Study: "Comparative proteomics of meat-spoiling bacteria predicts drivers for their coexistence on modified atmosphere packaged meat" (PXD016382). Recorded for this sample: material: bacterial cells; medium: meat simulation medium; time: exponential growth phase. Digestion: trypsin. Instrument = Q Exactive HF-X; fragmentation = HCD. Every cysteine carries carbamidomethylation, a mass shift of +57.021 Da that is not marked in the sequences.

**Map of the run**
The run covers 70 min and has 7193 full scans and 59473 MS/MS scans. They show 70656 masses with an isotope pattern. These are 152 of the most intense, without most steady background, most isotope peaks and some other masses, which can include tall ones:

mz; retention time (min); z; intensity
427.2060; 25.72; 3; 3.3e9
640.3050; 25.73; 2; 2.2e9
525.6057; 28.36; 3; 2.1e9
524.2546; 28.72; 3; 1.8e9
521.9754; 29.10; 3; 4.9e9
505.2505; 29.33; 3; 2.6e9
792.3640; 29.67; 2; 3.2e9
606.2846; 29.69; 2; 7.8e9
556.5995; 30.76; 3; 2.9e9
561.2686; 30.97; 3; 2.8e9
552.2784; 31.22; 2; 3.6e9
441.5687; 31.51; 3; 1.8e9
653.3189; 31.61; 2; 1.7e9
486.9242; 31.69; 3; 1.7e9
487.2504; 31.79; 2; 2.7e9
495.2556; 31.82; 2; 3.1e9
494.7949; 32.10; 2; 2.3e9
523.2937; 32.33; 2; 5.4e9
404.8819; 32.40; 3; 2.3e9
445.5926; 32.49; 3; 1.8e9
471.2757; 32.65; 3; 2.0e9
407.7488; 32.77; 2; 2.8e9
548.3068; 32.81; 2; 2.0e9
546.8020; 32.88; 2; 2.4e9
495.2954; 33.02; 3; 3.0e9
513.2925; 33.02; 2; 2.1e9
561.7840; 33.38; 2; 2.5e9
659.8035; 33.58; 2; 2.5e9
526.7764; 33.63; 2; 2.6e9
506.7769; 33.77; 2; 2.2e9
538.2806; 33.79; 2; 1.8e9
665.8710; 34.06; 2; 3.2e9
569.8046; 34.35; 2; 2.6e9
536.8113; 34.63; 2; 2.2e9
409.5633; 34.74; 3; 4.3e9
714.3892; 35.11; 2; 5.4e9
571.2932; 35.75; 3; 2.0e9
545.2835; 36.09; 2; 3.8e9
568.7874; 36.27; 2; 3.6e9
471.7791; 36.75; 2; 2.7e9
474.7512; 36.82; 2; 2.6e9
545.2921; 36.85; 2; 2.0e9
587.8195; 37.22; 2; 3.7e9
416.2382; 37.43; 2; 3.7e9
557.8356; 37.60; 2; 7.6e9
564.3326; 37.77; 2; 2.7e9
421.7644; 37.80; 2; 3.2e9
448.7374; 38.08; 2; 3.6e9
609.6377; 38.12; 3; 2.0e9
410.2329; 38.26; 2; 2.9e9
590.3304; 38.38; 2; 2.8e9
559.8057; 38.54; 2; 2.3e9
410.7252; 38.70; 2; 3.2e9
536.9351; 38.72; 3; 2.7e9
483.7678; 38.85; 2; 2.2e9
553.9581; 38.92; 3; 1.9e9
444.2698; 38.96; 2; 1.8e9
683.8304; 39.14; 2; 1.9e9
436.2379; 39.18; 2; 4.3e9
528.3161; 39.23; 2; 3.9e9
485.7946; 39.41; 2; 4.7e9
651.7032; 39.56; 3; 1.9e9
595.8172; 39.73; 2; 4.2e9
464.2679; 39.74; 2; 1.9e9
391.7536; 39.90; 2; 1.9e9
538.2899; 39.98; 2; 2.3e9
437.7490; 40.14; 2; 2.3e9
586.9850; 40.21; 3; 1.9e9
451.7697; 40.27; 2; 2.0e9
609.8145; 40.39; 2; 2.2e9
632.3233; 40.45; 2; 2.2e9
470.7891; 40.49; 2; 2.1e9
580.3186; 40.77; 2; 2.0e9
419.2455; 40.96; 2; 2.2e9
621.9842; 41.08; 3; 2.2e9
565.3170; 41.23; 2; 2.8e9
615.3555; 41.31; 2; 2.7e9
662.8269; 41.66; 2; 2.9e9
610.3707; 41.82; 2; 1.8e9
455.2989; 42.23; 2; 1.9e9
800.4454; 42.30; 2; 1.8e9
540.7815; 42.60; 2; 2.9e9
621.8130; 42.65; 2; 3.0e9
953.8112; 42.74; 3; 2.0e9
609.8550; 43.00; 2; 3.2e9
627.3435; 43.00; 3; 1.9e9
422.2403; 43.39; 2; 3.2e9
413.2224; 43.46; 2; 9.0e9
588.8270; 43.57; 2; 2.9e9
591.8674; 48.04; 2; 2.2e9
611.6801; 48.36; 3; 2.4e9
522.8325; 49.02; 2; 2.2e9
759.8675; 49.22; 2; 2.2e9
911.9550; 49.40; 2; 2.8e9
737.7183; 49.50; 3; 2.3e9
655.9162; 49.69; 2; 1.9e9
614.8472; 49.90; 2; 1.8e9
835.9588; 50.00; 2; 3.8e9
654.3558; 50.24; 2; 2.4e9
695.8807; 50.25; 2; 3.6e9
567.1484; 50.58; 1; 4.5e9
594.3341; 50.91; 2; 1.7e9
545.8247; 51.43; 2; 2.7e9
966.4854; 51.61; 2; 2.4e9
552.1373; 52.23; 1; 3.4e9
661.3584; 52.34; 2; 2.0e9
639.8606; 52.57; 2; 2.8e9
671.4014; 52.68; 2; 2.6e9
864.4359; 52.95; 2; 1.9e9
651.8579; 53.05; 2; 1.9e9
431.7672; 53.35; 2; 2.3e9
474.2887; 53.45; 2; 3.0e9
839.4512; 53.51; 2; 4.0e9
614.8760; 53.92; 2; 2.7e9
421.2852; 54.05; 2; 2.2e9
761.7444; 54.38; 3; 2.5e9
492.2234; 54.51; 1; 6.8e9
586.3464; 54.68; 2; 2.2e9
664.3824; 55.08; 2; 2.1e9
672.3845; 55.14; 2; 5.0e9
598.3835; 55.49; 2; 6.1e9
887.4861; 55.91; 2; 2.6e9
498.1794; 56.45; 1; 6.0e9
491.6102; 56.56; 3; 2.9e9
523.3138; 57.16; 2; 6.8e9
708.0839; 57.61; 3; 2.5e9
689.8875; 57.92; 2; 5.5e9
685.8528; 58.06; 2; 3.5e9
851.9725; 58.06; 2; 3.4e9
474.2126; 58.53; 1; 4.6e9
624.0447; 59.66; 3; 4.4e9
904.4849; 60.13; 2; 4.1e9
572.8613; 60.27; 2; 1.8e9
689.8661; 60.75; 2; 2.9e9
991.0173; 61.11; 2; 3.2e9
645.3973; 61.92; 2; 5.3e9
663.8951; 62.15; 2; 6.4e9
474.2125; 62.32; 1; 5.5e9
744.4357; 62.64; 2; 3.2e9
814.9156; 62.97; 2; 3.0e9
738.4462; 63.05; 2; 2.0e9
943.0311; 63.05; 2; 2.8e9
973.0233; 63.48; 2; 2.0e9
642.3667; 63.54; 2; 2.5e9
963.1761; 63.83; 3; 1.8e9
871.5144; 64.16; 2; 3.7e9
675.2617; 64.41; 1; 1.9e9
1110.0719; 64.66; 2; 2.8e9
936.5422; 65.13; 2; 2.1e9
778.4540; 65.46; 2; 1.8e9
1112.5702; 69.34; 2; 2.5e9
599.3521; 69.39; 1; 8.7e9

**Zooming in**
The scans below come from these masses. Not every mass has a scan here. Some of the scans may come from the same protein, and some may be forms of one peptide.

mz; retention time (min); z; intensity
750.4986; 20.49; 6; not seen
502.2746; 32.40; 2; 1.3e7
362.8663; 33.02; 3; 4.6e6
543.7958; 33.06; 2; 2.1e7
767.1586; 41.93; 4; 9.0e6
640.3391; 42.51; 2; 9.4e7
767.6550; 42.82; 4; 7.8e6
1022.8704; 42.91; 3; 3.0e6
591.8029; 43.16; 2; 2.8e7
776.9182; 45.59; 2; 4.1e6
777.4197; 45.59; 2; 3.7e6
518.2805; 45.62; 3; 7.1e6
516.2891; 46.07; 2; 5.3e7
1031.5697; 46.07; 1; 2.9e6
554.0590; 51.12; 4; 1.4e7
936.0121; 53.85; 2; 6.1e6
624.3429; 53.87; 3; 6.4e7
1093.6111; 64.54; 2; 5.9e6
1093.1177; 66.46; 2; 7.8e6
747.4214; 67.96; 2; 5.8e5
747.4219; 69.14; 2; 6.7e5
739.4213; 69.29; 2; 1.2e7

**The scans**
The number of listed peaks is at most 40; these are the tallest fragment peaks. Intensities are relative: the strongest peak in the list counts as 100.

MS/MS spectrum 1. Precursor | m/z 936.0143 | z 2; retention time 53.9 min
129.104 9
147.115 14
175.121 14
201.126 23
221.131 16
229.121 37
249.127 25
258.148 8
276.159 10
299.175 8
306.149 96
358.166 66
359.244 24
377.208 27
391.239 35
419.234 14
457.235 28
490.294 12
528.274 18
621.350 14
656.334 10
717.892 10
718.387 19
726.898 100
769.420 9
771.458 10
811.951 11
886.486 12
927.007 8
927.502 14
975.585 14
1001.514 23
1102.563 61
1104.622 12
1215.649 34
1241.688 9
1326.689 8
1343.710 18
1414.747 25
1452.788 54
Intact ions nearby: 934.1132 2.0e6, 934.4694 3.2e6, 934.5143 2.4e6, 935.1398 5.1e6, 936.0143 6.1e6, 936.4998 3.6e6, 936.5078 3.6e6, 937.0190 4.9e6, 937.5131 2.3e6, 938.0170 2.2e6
Candidate: TFGIPNHEGLTTLLTEK
Est. probability: 99%
Peaks accounted for: y13²⁺ (726.90), b3 (306.15), y13 (1452.79), a4 (391.24), y3 (377.21), b2 (249.13), y13-NH3²⁺ (718.39), a2 (221.13), y1 (147.12), b4 (419.23), y9 (975.59), y11²⁺ (621.35), precursor-NH3²⁺ (927.50), y10 (1104.62), y4 (490.29), y15²⁺ (811.95), y13-H2O²⁺ (717.89), y2 (276.16), y11 (1241.69), y1-H2O (129.10), precursor-H2O²⁺ (927.01), y2-H2O (258.15)
Further peaks fit a co-eluting peptide: DLEVAQLTDDNANIALR/2 at m/z 935.99, with y1 (175.12), b2 (229.12), b3 (358.17), y3 (359.24), b4 (457.24), b5 (528.27), b6 (656.33), b7 (769.42), y7 (771.46), y8 (886.49), y9 (1001.51), y10 (1102.56), y11 (1215.65), y12 (1343.71), y13 (1414.75)

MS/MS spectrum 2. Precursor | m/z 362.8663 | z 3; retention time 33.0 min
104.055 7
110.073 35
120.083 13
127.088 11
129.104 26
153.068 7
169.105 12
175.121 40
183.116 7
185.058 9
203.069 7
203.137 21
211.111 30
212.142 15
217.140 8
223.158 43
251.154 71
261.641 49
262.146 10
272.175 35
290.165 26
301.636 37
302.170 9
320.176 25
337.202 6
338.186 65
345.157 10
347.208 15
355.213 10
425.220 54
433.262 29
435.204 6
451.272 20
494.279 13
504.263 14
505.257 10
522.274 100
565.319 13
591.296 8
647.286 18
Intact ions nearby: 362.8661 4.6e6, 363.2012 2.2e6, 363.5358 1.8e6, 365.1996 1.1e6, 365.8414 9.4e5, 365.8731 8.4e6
Candidate: HISINPSYR
Est. probability: 99%
Peaks accounted for: y4 (522.27), b2 (251.15), b3 (338.19), y3 (425.22), y4²⁺ (261.64), a2 (223.16), y1 (175.12), imm. H (110.07), b4-H2O (433.26), b3-H2O (320.18), b4 (451.27), y4-H2O (504.26), b5 (565.32)

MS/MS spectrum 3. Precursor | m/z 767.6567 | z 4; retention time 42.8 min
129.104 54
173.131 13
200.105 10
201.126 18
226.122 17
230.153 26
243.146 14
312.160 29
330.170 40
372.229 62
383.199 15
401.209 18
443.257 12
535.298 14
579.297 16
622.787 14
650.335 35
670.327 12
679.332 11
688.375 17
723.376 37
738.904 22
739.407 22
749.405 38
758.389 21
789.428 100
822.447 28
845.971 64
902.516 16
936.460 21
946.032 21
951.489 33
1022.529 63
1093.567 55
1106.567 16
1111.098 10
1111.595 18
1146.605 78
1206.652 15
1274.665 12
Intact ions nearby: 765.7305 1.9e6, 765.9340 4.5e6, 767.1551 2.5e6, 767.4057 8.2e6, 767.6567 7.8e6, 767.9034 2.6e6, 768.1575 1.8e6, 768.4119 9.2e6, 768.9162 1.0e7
Candidate: NKTTNQGTSN[Deamidated]GASLITTTKPNSVVAEQFR isolated at M+2
Est. probability: 85%
Peaks accounted for: y14²⁺ (789.43), y10 (1146.61), y15²⁺ (845.97), precursor³⁺ (1022.53), y6 (749.41), y5 (650.34), b19-H2O²⁺ (951.49), internal KT (230.15), y13²⁺ M+1 (739.41), y13²⁺ (738.90), y17²⁺ (946.03), internal SL (201.13), y21²⁺ M+1 (1111.60), b2-NH3 (226.12), y12²⁺ (688.38), y16²⁺ (902.52), y4 (579.30), b13-H2O²⁺ (622.79), b2 (243.15), internal SL-CO (173.13), b6-NH3 (670.33), b14-H2O²⁺ (679.33), y21²⁺ (1111.10)

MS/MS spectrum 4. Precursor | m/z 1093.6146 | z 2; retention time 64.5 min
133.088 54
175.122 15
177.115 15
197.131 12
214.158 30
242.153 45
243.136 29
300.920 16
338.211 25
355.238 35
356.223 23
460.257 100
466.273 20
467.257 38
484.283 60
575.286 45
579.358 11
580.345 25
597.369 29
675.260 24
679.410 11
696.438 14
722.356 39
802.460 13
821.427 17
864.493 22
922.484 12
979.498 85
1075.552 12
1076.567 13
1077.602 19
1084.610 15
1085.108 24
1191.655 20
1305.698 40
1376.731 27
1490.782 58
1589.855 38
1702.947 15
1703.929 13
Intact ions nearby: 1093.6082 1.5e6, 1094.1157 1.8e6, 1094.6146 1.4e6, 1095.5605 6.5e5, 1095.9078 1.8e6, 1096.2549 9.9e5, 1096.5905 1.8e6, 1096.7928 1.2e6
Candidate: QLLEIVNANVIGTVFN[Deamidated]GVER
Est. probability: 99%
Peaks accounted for: y4 (460.26), y9 (979.50), b4 (484.28), y14 (1490.78), y5 (575.29), b2 (242.15), y12 (1305.70), y6 (722.36), b4-NH3 (467.26), y15 (1589.86), b3 (355.24), a2 (214.16), b5 (597.37), internal LE (243.14), y13 (1376.73), b5-NH3 (580.35), b3-NH3 (338.21), precursor-H2O²⁺ M+1 (1085.11), internal LLE (356.22), b8-NH3 (864.49), y11 (1191.66), b4-H2O (466.27), b10-NH3 (1077.60), y7 (821.43), y1 (175.12), precursor-H2O²⁺ (1084.61), y16 (1702.95), b6 (696.44), y8 (922.48), y10-NH3 (1075.55), b5-H2O (579.36), b6-NH3 (679.41)

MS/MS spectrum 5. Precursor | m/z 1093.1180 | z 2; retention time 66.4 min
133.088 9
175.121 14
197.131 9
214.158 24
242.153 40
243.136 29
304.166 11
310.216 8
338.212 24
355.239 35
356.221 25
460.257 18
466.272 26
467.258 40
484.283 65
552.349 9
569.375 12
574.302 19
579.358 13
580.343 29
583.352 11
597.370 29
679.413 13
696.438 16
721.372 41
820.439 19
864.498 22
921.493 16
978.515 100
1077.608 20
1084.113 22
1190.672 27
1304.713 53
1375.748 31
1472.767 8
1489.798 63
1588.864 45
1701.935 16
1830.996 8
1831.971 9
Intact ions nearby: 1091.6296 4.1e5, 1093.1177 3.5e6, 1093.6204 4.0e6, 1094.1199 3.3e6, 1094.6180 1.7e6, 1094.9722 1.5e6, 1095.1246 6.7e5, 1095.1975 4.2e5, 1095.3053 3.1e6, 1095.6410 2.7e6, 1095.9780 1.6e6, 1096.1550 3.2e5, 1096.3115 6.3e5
Against scan 4, this peptide measures about 0.99 Da lighter. Recurring here: scan 4's b2, b3, b4, b5, b6, y1 and y4. Shifted by that mass: scan 4's y5 to 574.30, y6 to 721.37, y7 to 820.44, y8 to 921.49, y9 to 978.52.
Candidate: QLLEIVNANVIGTVFNGVER
Est. probability: 99%
Peaks accounted for: y9 (978.52), b4 (484.28), y14 (1489.80), y12 (1304.71), y15 (1588.86), y6 (721.37), b2 (242.15), b4-NH3 (467.26), b3 (355.24), y13 (1375.75), b5 (597.37), internal LE (243.14), b5-NH3 (580.34), y11 (1190.67), b4-H2O (466.27), internal LLE (356.22), a2 (214.16), b3-NH3 (338.21), precursor-H2O²⁺ (1084.11), b8-NH3 (864.50), b10-NH3 (1077.61), y5 (574.30), y7 (820.44), y4 (460.26), y8 (921.49), b6 (696.44), y1 (175.12), b6-NH3 (679.41), b5-H2O (579.36), a5 (569.38), y2 (304.17), y14-NH3 (1472.77), y17 (1831.00)

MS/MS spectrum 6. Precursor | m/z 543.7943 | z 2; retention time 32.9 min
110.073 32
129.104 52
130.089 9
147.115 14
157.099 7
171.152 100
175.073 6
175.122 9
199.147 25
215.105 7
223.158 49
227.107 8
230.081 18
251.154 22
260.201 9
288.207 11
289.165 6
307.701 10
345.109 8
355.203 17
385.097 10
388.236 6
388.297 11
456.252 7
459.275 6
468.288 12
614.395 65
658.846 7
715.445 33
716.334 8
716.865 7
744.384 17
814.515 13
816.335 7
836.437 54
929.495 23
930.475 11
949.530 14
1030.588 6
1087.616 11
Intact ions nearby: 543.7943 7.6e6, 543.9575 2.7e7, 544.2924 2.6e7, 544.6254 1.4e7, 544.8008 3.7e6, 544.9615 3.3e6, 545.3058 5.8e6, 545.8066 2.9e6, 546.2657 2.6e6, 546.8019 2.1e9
Candidate: HISINPSYR
Est. probability: 85%
Peaks accounted for: y7 (836.44), a2 (223.16), imm. H (110.07), b2 (251.15), y1 (175.12)

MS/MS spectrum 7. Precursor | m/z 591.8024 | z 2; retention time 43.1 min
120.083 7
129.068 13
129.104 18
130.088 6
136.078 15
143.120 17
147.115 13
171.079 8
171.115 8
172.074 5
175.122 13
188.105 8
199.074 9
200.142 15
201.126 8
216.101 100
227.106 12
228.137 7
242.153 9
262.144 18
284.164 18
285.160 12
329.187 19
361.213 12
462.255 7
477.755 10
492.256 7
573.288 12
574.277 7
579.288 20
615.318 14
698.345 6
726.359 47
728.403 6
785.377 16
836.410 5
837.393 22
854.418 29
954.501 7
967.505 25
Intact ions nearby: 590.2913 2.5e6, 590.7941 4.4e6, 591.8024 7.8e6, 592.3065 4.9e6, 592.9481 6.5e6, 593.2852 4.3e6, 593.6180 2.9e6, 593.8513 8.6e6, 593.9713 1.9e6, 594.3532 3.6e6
Candidate: TNIQFSMVDK
Est. probability: 99%
Peaks accounted for: b2 (216.10), y6 (726.36), y7 (854.42), y8 (967.51), y7-NH3 (837.39), y5 (579.29), b3 (329.19), y2 (262.14), y1-H2O (129.10), internal NI-CO (200.14), y1 (147.12), y3 (361.21), internal IQ (242.15), b2-NH3 (199.07), a2 (188.11), y4 (492.26), internal NI (228.14), imm. F (120.08), y1-NH3 (130.09), y7-H2O (836.41)

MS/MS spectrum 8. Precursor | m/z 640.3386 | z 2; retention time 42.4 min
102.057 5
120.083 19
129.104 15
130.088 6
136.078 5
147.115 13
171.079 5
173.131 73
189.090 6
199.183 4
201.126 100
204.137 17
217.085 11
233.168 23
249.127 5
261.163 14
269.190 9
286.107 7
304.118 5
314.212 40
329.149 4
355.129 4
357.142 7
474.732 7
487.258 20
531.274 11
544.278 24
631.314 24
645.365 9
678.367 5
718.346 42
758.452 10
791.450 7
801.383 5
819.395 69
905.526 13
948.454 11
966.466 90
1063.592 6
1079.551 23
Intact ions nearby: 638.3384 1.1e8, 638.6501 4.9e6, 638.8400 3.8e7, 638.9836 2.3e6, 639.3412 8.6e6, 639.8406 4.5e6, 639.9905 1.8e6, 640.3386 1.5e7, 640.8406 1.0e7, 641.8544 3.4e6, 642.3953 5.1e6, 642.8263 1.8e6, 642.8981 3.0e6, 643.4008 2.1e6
Candidate: SLIFTSSGPGEGK
Est. probability: 99%
Peaks accounted for: b2 (201.13), y10 (966.47), a2 (173.13), y9 (819.40), y8 (718.35), b3 (314.21), y7 (631.31), y6 (544.28), internal IF-CO (233.17), y11 (1079.55), y5 (487.26), imm. F (120.08), y2 (204.14), y1-H2O (129.10), internal IF (261.16), y1 (147.12), y10-H2O (948.45), y11-H2O²⁺ (531.27), y10-H2O²⁺ (474.73), internal TS (189.09), y1-NH3 (130.09), internal FT (249.13), imm. E (102.06), y9-H2O (801.38), internal TS-H2O (171.08), internal SSGP (329.15)

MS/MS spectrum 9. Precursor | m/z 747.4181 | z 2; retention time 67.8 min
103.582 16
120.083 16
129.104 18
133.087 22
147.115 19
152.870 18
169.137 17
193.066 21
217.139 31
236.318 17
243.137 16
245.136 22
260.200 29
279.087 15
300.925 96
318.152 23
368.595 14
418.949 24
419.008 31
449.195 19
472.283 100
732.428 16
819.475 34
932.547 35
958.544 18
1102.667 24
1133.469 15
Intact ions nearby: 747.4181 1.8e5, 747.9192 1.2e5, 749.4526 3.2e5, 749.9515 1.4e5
Candidate: IMM[Oxidation]GLLSFIPDLK
Est. probability: 98%
Peaks accounted for: y4 (472.28), y8 (932.55), y7 (819.48), a2 (217.14), y2 (260.20), y10 (1102.67), internal M[Oxidation]GL (318.15), b2 (245.14), b4 (449.20), y1 (147.12), y1-H2O (129.10), imm. F (120.08), internal MM[Oxidation] (279.09)

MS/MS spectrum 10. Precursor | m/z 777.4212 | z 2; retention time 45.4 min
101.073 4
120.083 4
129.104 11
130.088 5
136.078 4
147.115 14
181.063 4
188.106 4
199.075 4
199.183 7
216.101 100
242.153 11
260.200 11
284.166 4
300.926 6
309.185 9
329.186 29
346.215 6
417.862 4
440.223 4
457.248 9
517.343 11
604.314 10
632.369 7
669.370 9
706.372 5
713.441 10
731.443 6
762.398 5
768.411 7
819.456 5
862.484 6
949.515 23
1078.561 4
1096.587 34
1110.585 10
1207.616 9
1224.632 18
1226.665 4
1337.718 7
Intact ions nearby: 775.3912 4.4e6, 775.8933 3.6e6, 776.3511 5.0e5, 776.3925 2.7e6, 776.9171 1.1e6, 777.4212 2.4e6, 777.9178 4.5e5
Candidate: TNIQFSMVDKELK isolated at M+1
Est. probability: 99%
Peaks accounted for: b2 (216.10), y9 (1096.59), b3 (329.19), y8 (949.52), y10 (1224.63), y1 (147.12), y2 (260.20), y4 (517.34), internal IQ (242.15), y1-H2O (129.10), b5 (604.31), y10-NH3 (1207.62), b4 (457.25), y11²⁺ (669.37), precursor-NH3²⁺ (768.41), y5 (632.37), y11 (1337.72), y6 (731.44), y7 (862.48), y1-NH3 (130.09), b2-NH3 (199.08), a2 (188.11), b4-NH3 (440.22), imm. F (120.08), imm. Q (101.07)

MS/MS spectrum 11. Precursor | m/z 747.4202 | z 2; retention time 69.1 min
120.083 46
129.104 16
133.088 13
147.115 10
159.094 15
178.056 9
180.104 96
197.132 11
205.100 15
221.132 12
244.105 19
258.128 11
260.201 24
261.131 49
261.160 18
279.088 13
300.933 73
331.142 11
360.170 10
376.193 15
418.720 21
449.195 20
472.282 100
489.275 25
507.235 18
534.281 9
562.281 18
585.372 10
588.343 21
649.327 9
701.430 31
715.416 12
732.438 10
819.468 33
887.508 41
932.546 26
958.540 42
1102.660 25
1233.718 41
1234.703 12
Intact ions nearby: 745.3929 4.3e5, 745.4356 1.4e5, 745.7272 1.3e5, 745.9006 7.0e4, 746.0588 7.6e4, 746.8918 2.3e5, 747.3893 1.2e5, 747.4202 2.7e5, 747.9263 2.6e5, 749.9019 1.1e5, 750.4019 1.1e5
The same precursor as scan 9. A modification may sit on another residue here, which would move the fragments between the two sites. Shared peaks include scan 9's b4, y1, y2, y4, y7 and y10.
Candidate: IM[Oxidation]MGLLSFIPDLK
Est. probability: 99%
Peaks accounted for: y4 (472.28), b2 (261.13), imm. F (120.08), y11 (1233.72), y7 (819.47), y10 (1102.66), y2 (260.20), b4 (449.20), b5 (562.28), y1-H2O (129.10), y6-NH3 (715.42), b2-CH4SO (197.13), y5 (585.37), y6 (732.44), y1 (147.12), a5 (534.28)

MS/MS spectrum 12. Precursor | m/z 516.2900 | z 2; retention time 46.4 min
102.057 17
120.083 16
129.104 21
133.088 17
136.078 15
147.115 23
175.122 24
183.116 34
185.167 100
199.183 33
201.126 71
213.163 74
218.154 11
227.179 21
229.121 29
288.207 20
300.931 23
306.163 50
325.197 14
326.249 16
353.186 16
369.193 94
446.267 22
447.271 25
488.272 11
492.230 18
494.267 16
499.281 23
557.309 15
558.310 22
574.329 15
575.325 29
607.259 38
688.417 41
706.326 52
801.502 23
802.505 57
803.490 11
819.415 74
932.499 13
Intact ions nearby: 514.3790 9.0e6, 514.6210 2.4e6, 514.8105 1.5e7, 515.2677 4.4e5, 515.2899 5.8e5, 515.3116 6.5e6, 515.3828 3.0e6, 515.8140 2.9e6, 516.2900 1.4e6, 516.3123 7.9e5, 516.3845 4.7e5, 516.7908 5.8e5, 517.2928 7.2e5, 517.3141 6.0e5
Candidate: VLLVDADMR
Est. probability: 99%
Peaks accounted for: a2 (185.17), b2 (213.16), y7 (819.42), y6 (706.33), y2 (306.16), y5 (607.26), y1 (175.12), y4 (492.23), b3 (326.25), y8 (932.50)

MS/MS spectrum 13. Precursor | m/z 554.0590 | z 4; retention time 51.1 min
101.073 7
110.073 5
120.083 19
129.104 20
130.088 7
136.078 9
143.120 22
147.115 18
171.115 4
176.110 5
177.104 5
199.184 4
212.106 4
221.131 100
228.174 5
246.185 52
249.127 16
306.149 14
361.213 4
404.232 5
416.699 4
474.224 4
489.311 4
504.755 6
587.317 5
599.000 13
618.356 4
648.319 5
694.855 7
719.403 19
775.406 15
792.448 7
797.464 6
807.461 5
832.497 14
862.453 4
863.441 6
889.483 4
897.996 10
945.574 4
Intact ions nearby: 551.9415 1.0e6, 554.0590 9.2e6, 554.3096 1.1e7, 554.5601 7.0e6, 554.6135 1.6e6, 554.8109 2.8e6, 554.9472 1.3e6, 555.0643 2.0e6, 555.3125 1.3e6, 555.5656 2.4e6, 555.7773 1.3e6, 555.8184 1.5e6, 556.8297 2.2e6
Compared with scan 1, the neutral mass is about 342.19 Da heavier. The peaks in common include scan 1's b2, b3 and y1. Moved by the same mass, divided by the ion's charge: scan 1's y2 to 618.36 (y5 here), y3 to 719.40 (y6 here), y4 to 832.50 (y7 here), y11²⁺ to 792.45 (y14²⁺ here), y13²⁺ to 898.00 (y16²⁺ here).
Candidate: TFGIPNHEGLTTLLTEKDVK
Est. probability: 99%
Peaks accounted for: a2 (221.13), y2 (246.19), internal GI-CO (143.12), y1-H2O (129.10), y6 (719.40), imm. F (120.08), y1 (147.12), b2 (249.13), y7 (832.50), b3 (306.15), y16³⁺ (599.00), y16²⁺ (898.00), y1-NH3 (130.09), y14²⁺ (792.45), imm. H (110.07), internal PNHEGL (648.32), y2-H2O (228.17), y3 (361.21), y8 (945.57), internal TEKD (474.22), y16-NH3²⁺ (889.48), internal PN (212.11), internal GI (171.12), y5 (618.36), y4 (489.31)

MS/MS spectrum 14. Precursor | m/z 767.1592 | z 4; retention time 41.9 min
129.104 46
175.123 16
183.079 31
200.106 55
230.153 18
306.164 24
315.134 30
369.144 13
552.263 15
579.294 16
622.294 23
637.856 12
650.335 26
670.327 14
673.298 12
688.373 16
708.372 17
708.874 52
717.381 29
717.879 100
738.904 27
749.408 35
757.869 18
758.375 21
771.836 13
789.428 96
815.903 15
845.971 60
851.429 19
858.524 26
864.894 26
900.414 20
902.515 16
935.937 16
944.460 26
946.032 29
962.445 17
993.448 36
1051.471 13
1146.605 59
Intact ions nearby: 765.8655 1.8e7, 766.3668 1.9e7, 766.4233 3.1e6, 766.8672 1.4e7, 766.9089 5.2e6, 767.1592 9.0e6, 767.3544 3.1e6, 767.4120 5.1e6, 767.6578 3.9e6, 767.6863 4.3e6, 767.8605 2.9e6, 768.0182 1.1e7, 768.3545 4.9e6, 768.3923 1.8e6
Candidate: NKTTNQGTSNGASLITTTKPNSVVAEQFR isolated at M+1
Est. probability: 85%
Peaks accounted for: y14²⁺ (789.43), y15²⁺ (845.97), y10 (1146.61), y6 (749.41), y17²⁺ (946.03), y13²⁺ (738.90), y5 (650.34), b13-H2O²⁺ (622.29), y12²⁺ (688.37), y16²⁺ (902.52), y4 (579.29), y1 (175.12), b11²⁺ (552.26), b6-NH3 (670.33), y11²⁺ (637.86)

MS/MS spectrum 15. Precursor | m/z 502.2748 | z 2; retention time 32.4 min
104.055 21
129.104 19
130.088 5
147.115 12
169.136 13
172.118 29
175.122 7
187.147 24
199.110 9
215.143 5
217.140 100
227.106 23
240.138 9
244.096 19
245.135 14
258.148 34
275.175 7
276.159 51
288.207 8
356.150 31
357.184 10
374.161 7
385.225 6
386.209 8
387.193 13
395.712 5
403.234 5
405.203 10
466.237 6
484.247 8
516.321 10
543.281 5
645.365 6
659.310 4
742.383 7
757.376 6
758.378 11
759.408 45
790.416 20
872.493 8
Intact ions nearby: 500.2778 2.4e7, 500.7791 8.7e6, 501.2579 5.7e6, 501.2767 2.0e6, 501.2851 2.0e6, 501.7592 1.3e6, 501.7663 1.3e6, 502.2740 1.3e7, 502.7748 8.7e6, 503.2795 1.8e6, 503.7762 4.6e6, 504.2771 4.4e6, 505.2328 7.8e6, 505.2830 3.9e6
Candidate: MINELQQK
Est. probability: 99%
Peaks accounted for: a2 (217.14), y6 (759.41), y2-NH3 (258.15), imm. M (104.06), internal NE (244.10), y1-H2O (129.10), b2 (245.14), y1 (147.12), y4 (516.32), internal INE (357.18), y7 (872.49), y3-NH3 (386.21), y6-NH3 (742.38), y2 (275.18), y5 (645.37), y3-H2O (385.23), y3 (403.23), y1-NH3 (130.09)

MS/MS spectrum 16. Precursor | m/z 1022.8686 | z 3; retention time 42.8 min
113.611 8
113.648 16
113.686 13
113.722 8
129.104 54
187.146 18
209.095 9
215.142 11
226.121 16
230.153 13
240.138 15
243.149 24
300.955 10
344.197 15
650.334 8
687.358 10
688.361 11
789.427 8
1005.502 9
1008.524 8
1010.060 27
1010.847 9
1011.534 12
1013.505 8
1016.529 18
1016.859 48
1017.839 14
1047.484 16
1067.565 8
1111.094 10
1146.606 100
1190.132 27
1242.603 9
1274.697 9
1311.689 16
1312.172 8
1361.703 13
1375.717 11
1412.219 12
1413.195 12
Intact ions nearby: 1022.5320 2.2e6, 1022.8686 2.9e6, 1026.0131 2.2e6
Candidate: NKTTNQGTSN[Deamidated]GASLITTTKPNSVVAEQFR isolated at M+1
Est. probability: 90%
Peaks accounted for: y10 (1146.61), precursor-NH3³⁺ (1016.86), y19²⁺ (1010.06), y23²⁺ (1190.13), b2 (243.15), precursor-H2O³⁺ (1016.53), internal IT-CO (187.15), b10 (1047.48), b2-NH3 (226.12), b3 (344.20), internal KT (230.15), y26²⁺ (1361.70), y27²⁺ (1412.22), b6 M+1 (688.36), internal IT (215.14), y21²⁺ (1111.09), b6 (687.36), y11 (1274.70), y20²⁺ (1067.57), y5 (650.33), y14²⁺ (789.43)

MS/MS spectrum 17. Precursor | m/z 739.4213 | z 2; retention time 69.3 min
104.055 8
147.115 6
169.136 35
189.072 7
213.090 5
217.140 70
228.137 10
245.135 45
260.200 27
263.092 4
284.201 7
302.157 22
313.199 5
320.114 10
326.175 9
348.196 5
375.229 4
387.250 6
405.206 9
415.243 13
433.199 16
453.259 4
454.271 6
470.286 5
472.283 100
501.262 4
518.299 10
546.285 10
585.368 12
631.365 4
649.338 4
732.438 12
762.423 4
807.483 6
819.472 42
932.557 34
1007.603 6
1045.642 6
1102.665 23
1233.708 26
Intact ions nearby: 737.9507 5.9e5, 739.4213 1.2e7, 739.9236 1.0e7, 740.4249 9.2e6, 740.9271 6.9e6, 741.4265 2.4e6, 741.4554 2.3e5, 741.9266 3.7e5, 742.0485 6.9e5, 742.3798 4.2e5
Relative to scan 9, the neutral mass is about 15.99 Da lighter. The peaks in common include that scan's b2, y1, y2, y4, y7, y8 and y10. Shifted by that mass: that scan's b4 to 433.20.
Candidate: IMMGLLSFIPDLK
Est. probability: 99%
Peaks accounted for: y4 (472.28), a2 (217.14), b2 (245.14), y7 (819.47), y8 (932.56), y2 (260.20), y11 (1233.71), y10 (1102.67), internal MGL (302.16), b4 (433.20), internal MGLL (415.24), y5 (585.37), y6 (732.44), internal MMG (320.11), b5 (546.29), a4 (405.21), internal IPD (326.18), imm. M (104.06), internal MG (189.07), internal GLL (284.20), y1 (147.12), y9 (1045.64), y4-H2O (454.27), internal PD (213.09), internal LSF (348.20), internal MM (263.09), y3 (375.23)

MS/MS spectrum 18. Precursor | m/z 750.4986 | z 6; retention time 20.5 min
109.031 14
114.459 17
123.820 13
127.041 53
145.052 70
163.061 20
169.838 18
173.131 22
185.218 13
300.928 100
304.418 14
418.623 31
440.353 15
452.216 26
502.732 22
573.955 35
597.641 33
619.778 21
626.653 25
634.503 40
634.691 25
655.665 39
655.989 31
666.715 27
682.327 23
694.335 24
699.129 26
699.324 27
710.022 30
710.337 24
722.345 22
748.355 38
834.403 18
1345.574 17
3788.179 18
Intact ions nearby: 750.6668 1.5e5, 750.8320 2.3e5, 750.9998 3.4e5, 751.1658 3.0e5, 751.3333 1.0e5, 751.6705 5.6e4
Candidate: unidentified

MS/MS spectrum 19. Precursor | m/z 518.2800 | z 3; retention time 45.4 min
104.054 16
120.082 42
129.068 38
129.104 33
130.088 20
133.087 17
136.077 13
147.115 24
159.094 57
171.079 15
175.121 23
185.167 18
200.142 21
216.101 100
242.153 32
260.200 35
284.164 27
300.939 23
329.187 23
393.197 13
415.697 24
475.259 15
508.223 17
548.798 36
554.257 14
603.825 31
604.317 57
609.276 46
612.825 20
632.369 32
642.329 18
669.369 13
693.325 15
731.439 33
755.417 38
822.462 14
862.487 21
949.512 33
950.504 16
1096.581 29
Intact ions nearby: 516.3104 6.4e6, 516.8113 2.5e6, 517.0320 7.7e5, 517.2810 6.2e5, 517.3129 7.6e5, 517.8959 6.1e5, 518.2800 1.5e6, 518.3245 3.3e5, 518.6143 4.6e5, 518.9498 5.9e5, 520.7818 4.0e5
Relative to scan 7, this peptide measures about 370.23 Da heavier. Shared peaks include scan 7's b2, b3 and y1. Moved by the same mass: scan 7's y2 to 632.37 (y5 here), y3 to 731.44 (y6 here), y4 to 862.49 (y7 here), y5 to 949.51 (y8 here), y6 to 1096.58 (y9 here).
Candidate: TNIQFSMVDKELK
Est. probability: 99%
Peaks accounted for: b2 (216.10), b5 (604.32), imm. F (120.08), y9²⁺ (548.80), y2 (260.20), y8 (949.51), y1-H2O (129.10), y6 (731.44), y5 (632.37), internal IQ (242.15), y10-H2O²⁺ (603.83), y9 (1096.58), y1 (147.12), b3 (329.19), y7 (862.49), y10²⁺ (612.83), y1-NH3 (130.09), imm. M (104.05), y8²⁺ (475.26), y11²⁺ (669.37)

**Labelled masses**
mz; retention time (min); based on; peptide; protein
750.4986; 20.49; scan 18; unassigned; -
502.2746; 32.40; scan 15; MINELQQK; N-acetyltransferase (A0A2R8A148)
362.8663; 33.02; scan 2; HISINPSYR; N-acetyltransferase (A0A2R8A148)
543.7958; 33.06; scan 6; HISINPSYR; N-acetyltransferase (A0A2R8A148)
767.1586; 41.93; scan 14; NKTTNQGTSNGASLITTTKPNSVVAEQFR isolated at M+1; Tyrosine-protein kinase CpsD (A0A2R7ZYZ3)
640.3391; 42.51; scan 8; SLIFTSSGPGEGK; Tyrosine-protein kinase CpsD (A0A2R7ZYZ3)
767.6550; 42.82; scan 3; NKTTNQGTSN[Deamidated]GASLITTTKPNSVVAEQFR isolated at M+2; Tyrosine-protein kinase CpsD (A0A2R7ZYZ3)
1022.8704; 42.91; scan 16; NKTTNQGTSN[Deamidated]GASLITTTKPNSVVAEQFR isolated at M+1; Tyrosine-protein kinase CpsD (A0A2R7ZYZ3)
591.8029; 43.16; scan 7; TNIQFSMVDK; Tyrosine-protein kinase CpsD (A0A2R7ZYZ3)
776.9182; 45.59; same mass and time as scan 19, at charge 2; TNIQFSMVDKELK; Tyrosine-protein kinase CpsD (A0A2R7ZYZ3)
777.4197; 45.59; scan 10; TNIQFSMVDKELK isolated at M+1; Tyrosine-protein kinase CpsD (A0A2R7ZYZ3)
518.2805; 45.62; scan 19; TNIQFSMVDKELK; Tyrosine-protein kinase CpsD (A0A2R7ZYZ3)
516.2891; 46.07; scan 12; VLLVDADMR; Tyrosine-protein kinase CpsD (A0A2R7ZYZ3)
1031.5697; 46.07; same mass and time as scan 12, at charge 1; VLLVDADMR; Tyrosine-protein kinase CpsD (A0A2R7ZYZ3)
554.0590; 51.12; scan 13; TFGIPNHEGLTTLLTEKDVK; Tyrosine-protein kinase CpsD (A0A2R7ZYZ3)
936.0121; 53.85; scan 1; TFGIPNHEGLTTLLTEK; Tyrosine-protein kinase CpsD (A0A2R7ZYZ3)
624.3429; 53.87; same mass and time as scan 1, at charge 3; TFGIPNHEGLTTLLTEK; Tyrosine-protein kinase CpsD (A0A2R7ZYZ3)
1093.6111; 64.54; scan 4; QLLEIVNANVIGTVFN[Deamidated]GVER; Tyrosine-protein kinase CpsD (A0A2R7ZYZ3)
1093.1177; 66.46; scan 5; QLLEIVNANVIGTVFNGVER; Tyrosine-protein kinase CpsD (A0A2R7ZYZ3)
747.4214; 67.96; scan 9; IMM[Oxidation]GLLSFIPDLK; N-acetyltransferase (A0A2R8A148)
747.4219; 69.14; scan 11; IM[Oxidation]MGLLSFIPDLK; N-acetyltransferase (A0A2R8A148)
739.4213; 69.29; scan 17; IMMGLLSFIPDLK; N-acetyltransferase (A0A2R8A148)

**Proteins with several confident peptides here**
- Scans 1, 3, 4, 5, 7, 8, 10, 12, 13, 14, 16 and 19: 8 peptides of Tyrosine-protein kinase CpsD (CKN69_01920, A0A2R7ZYZ3). These scans cover residues 5-33, 37-62, 80-88, 95-114 and 204-223 of its 239 residues.
- Scans 2, 6, 9, 11, 15 and 17: 3 peptides of N-acetyltransferase (CKN69_10525, A0A2R8A148). These scans cover residues 12-24, 72-80 and 88-95 of its 120 residues.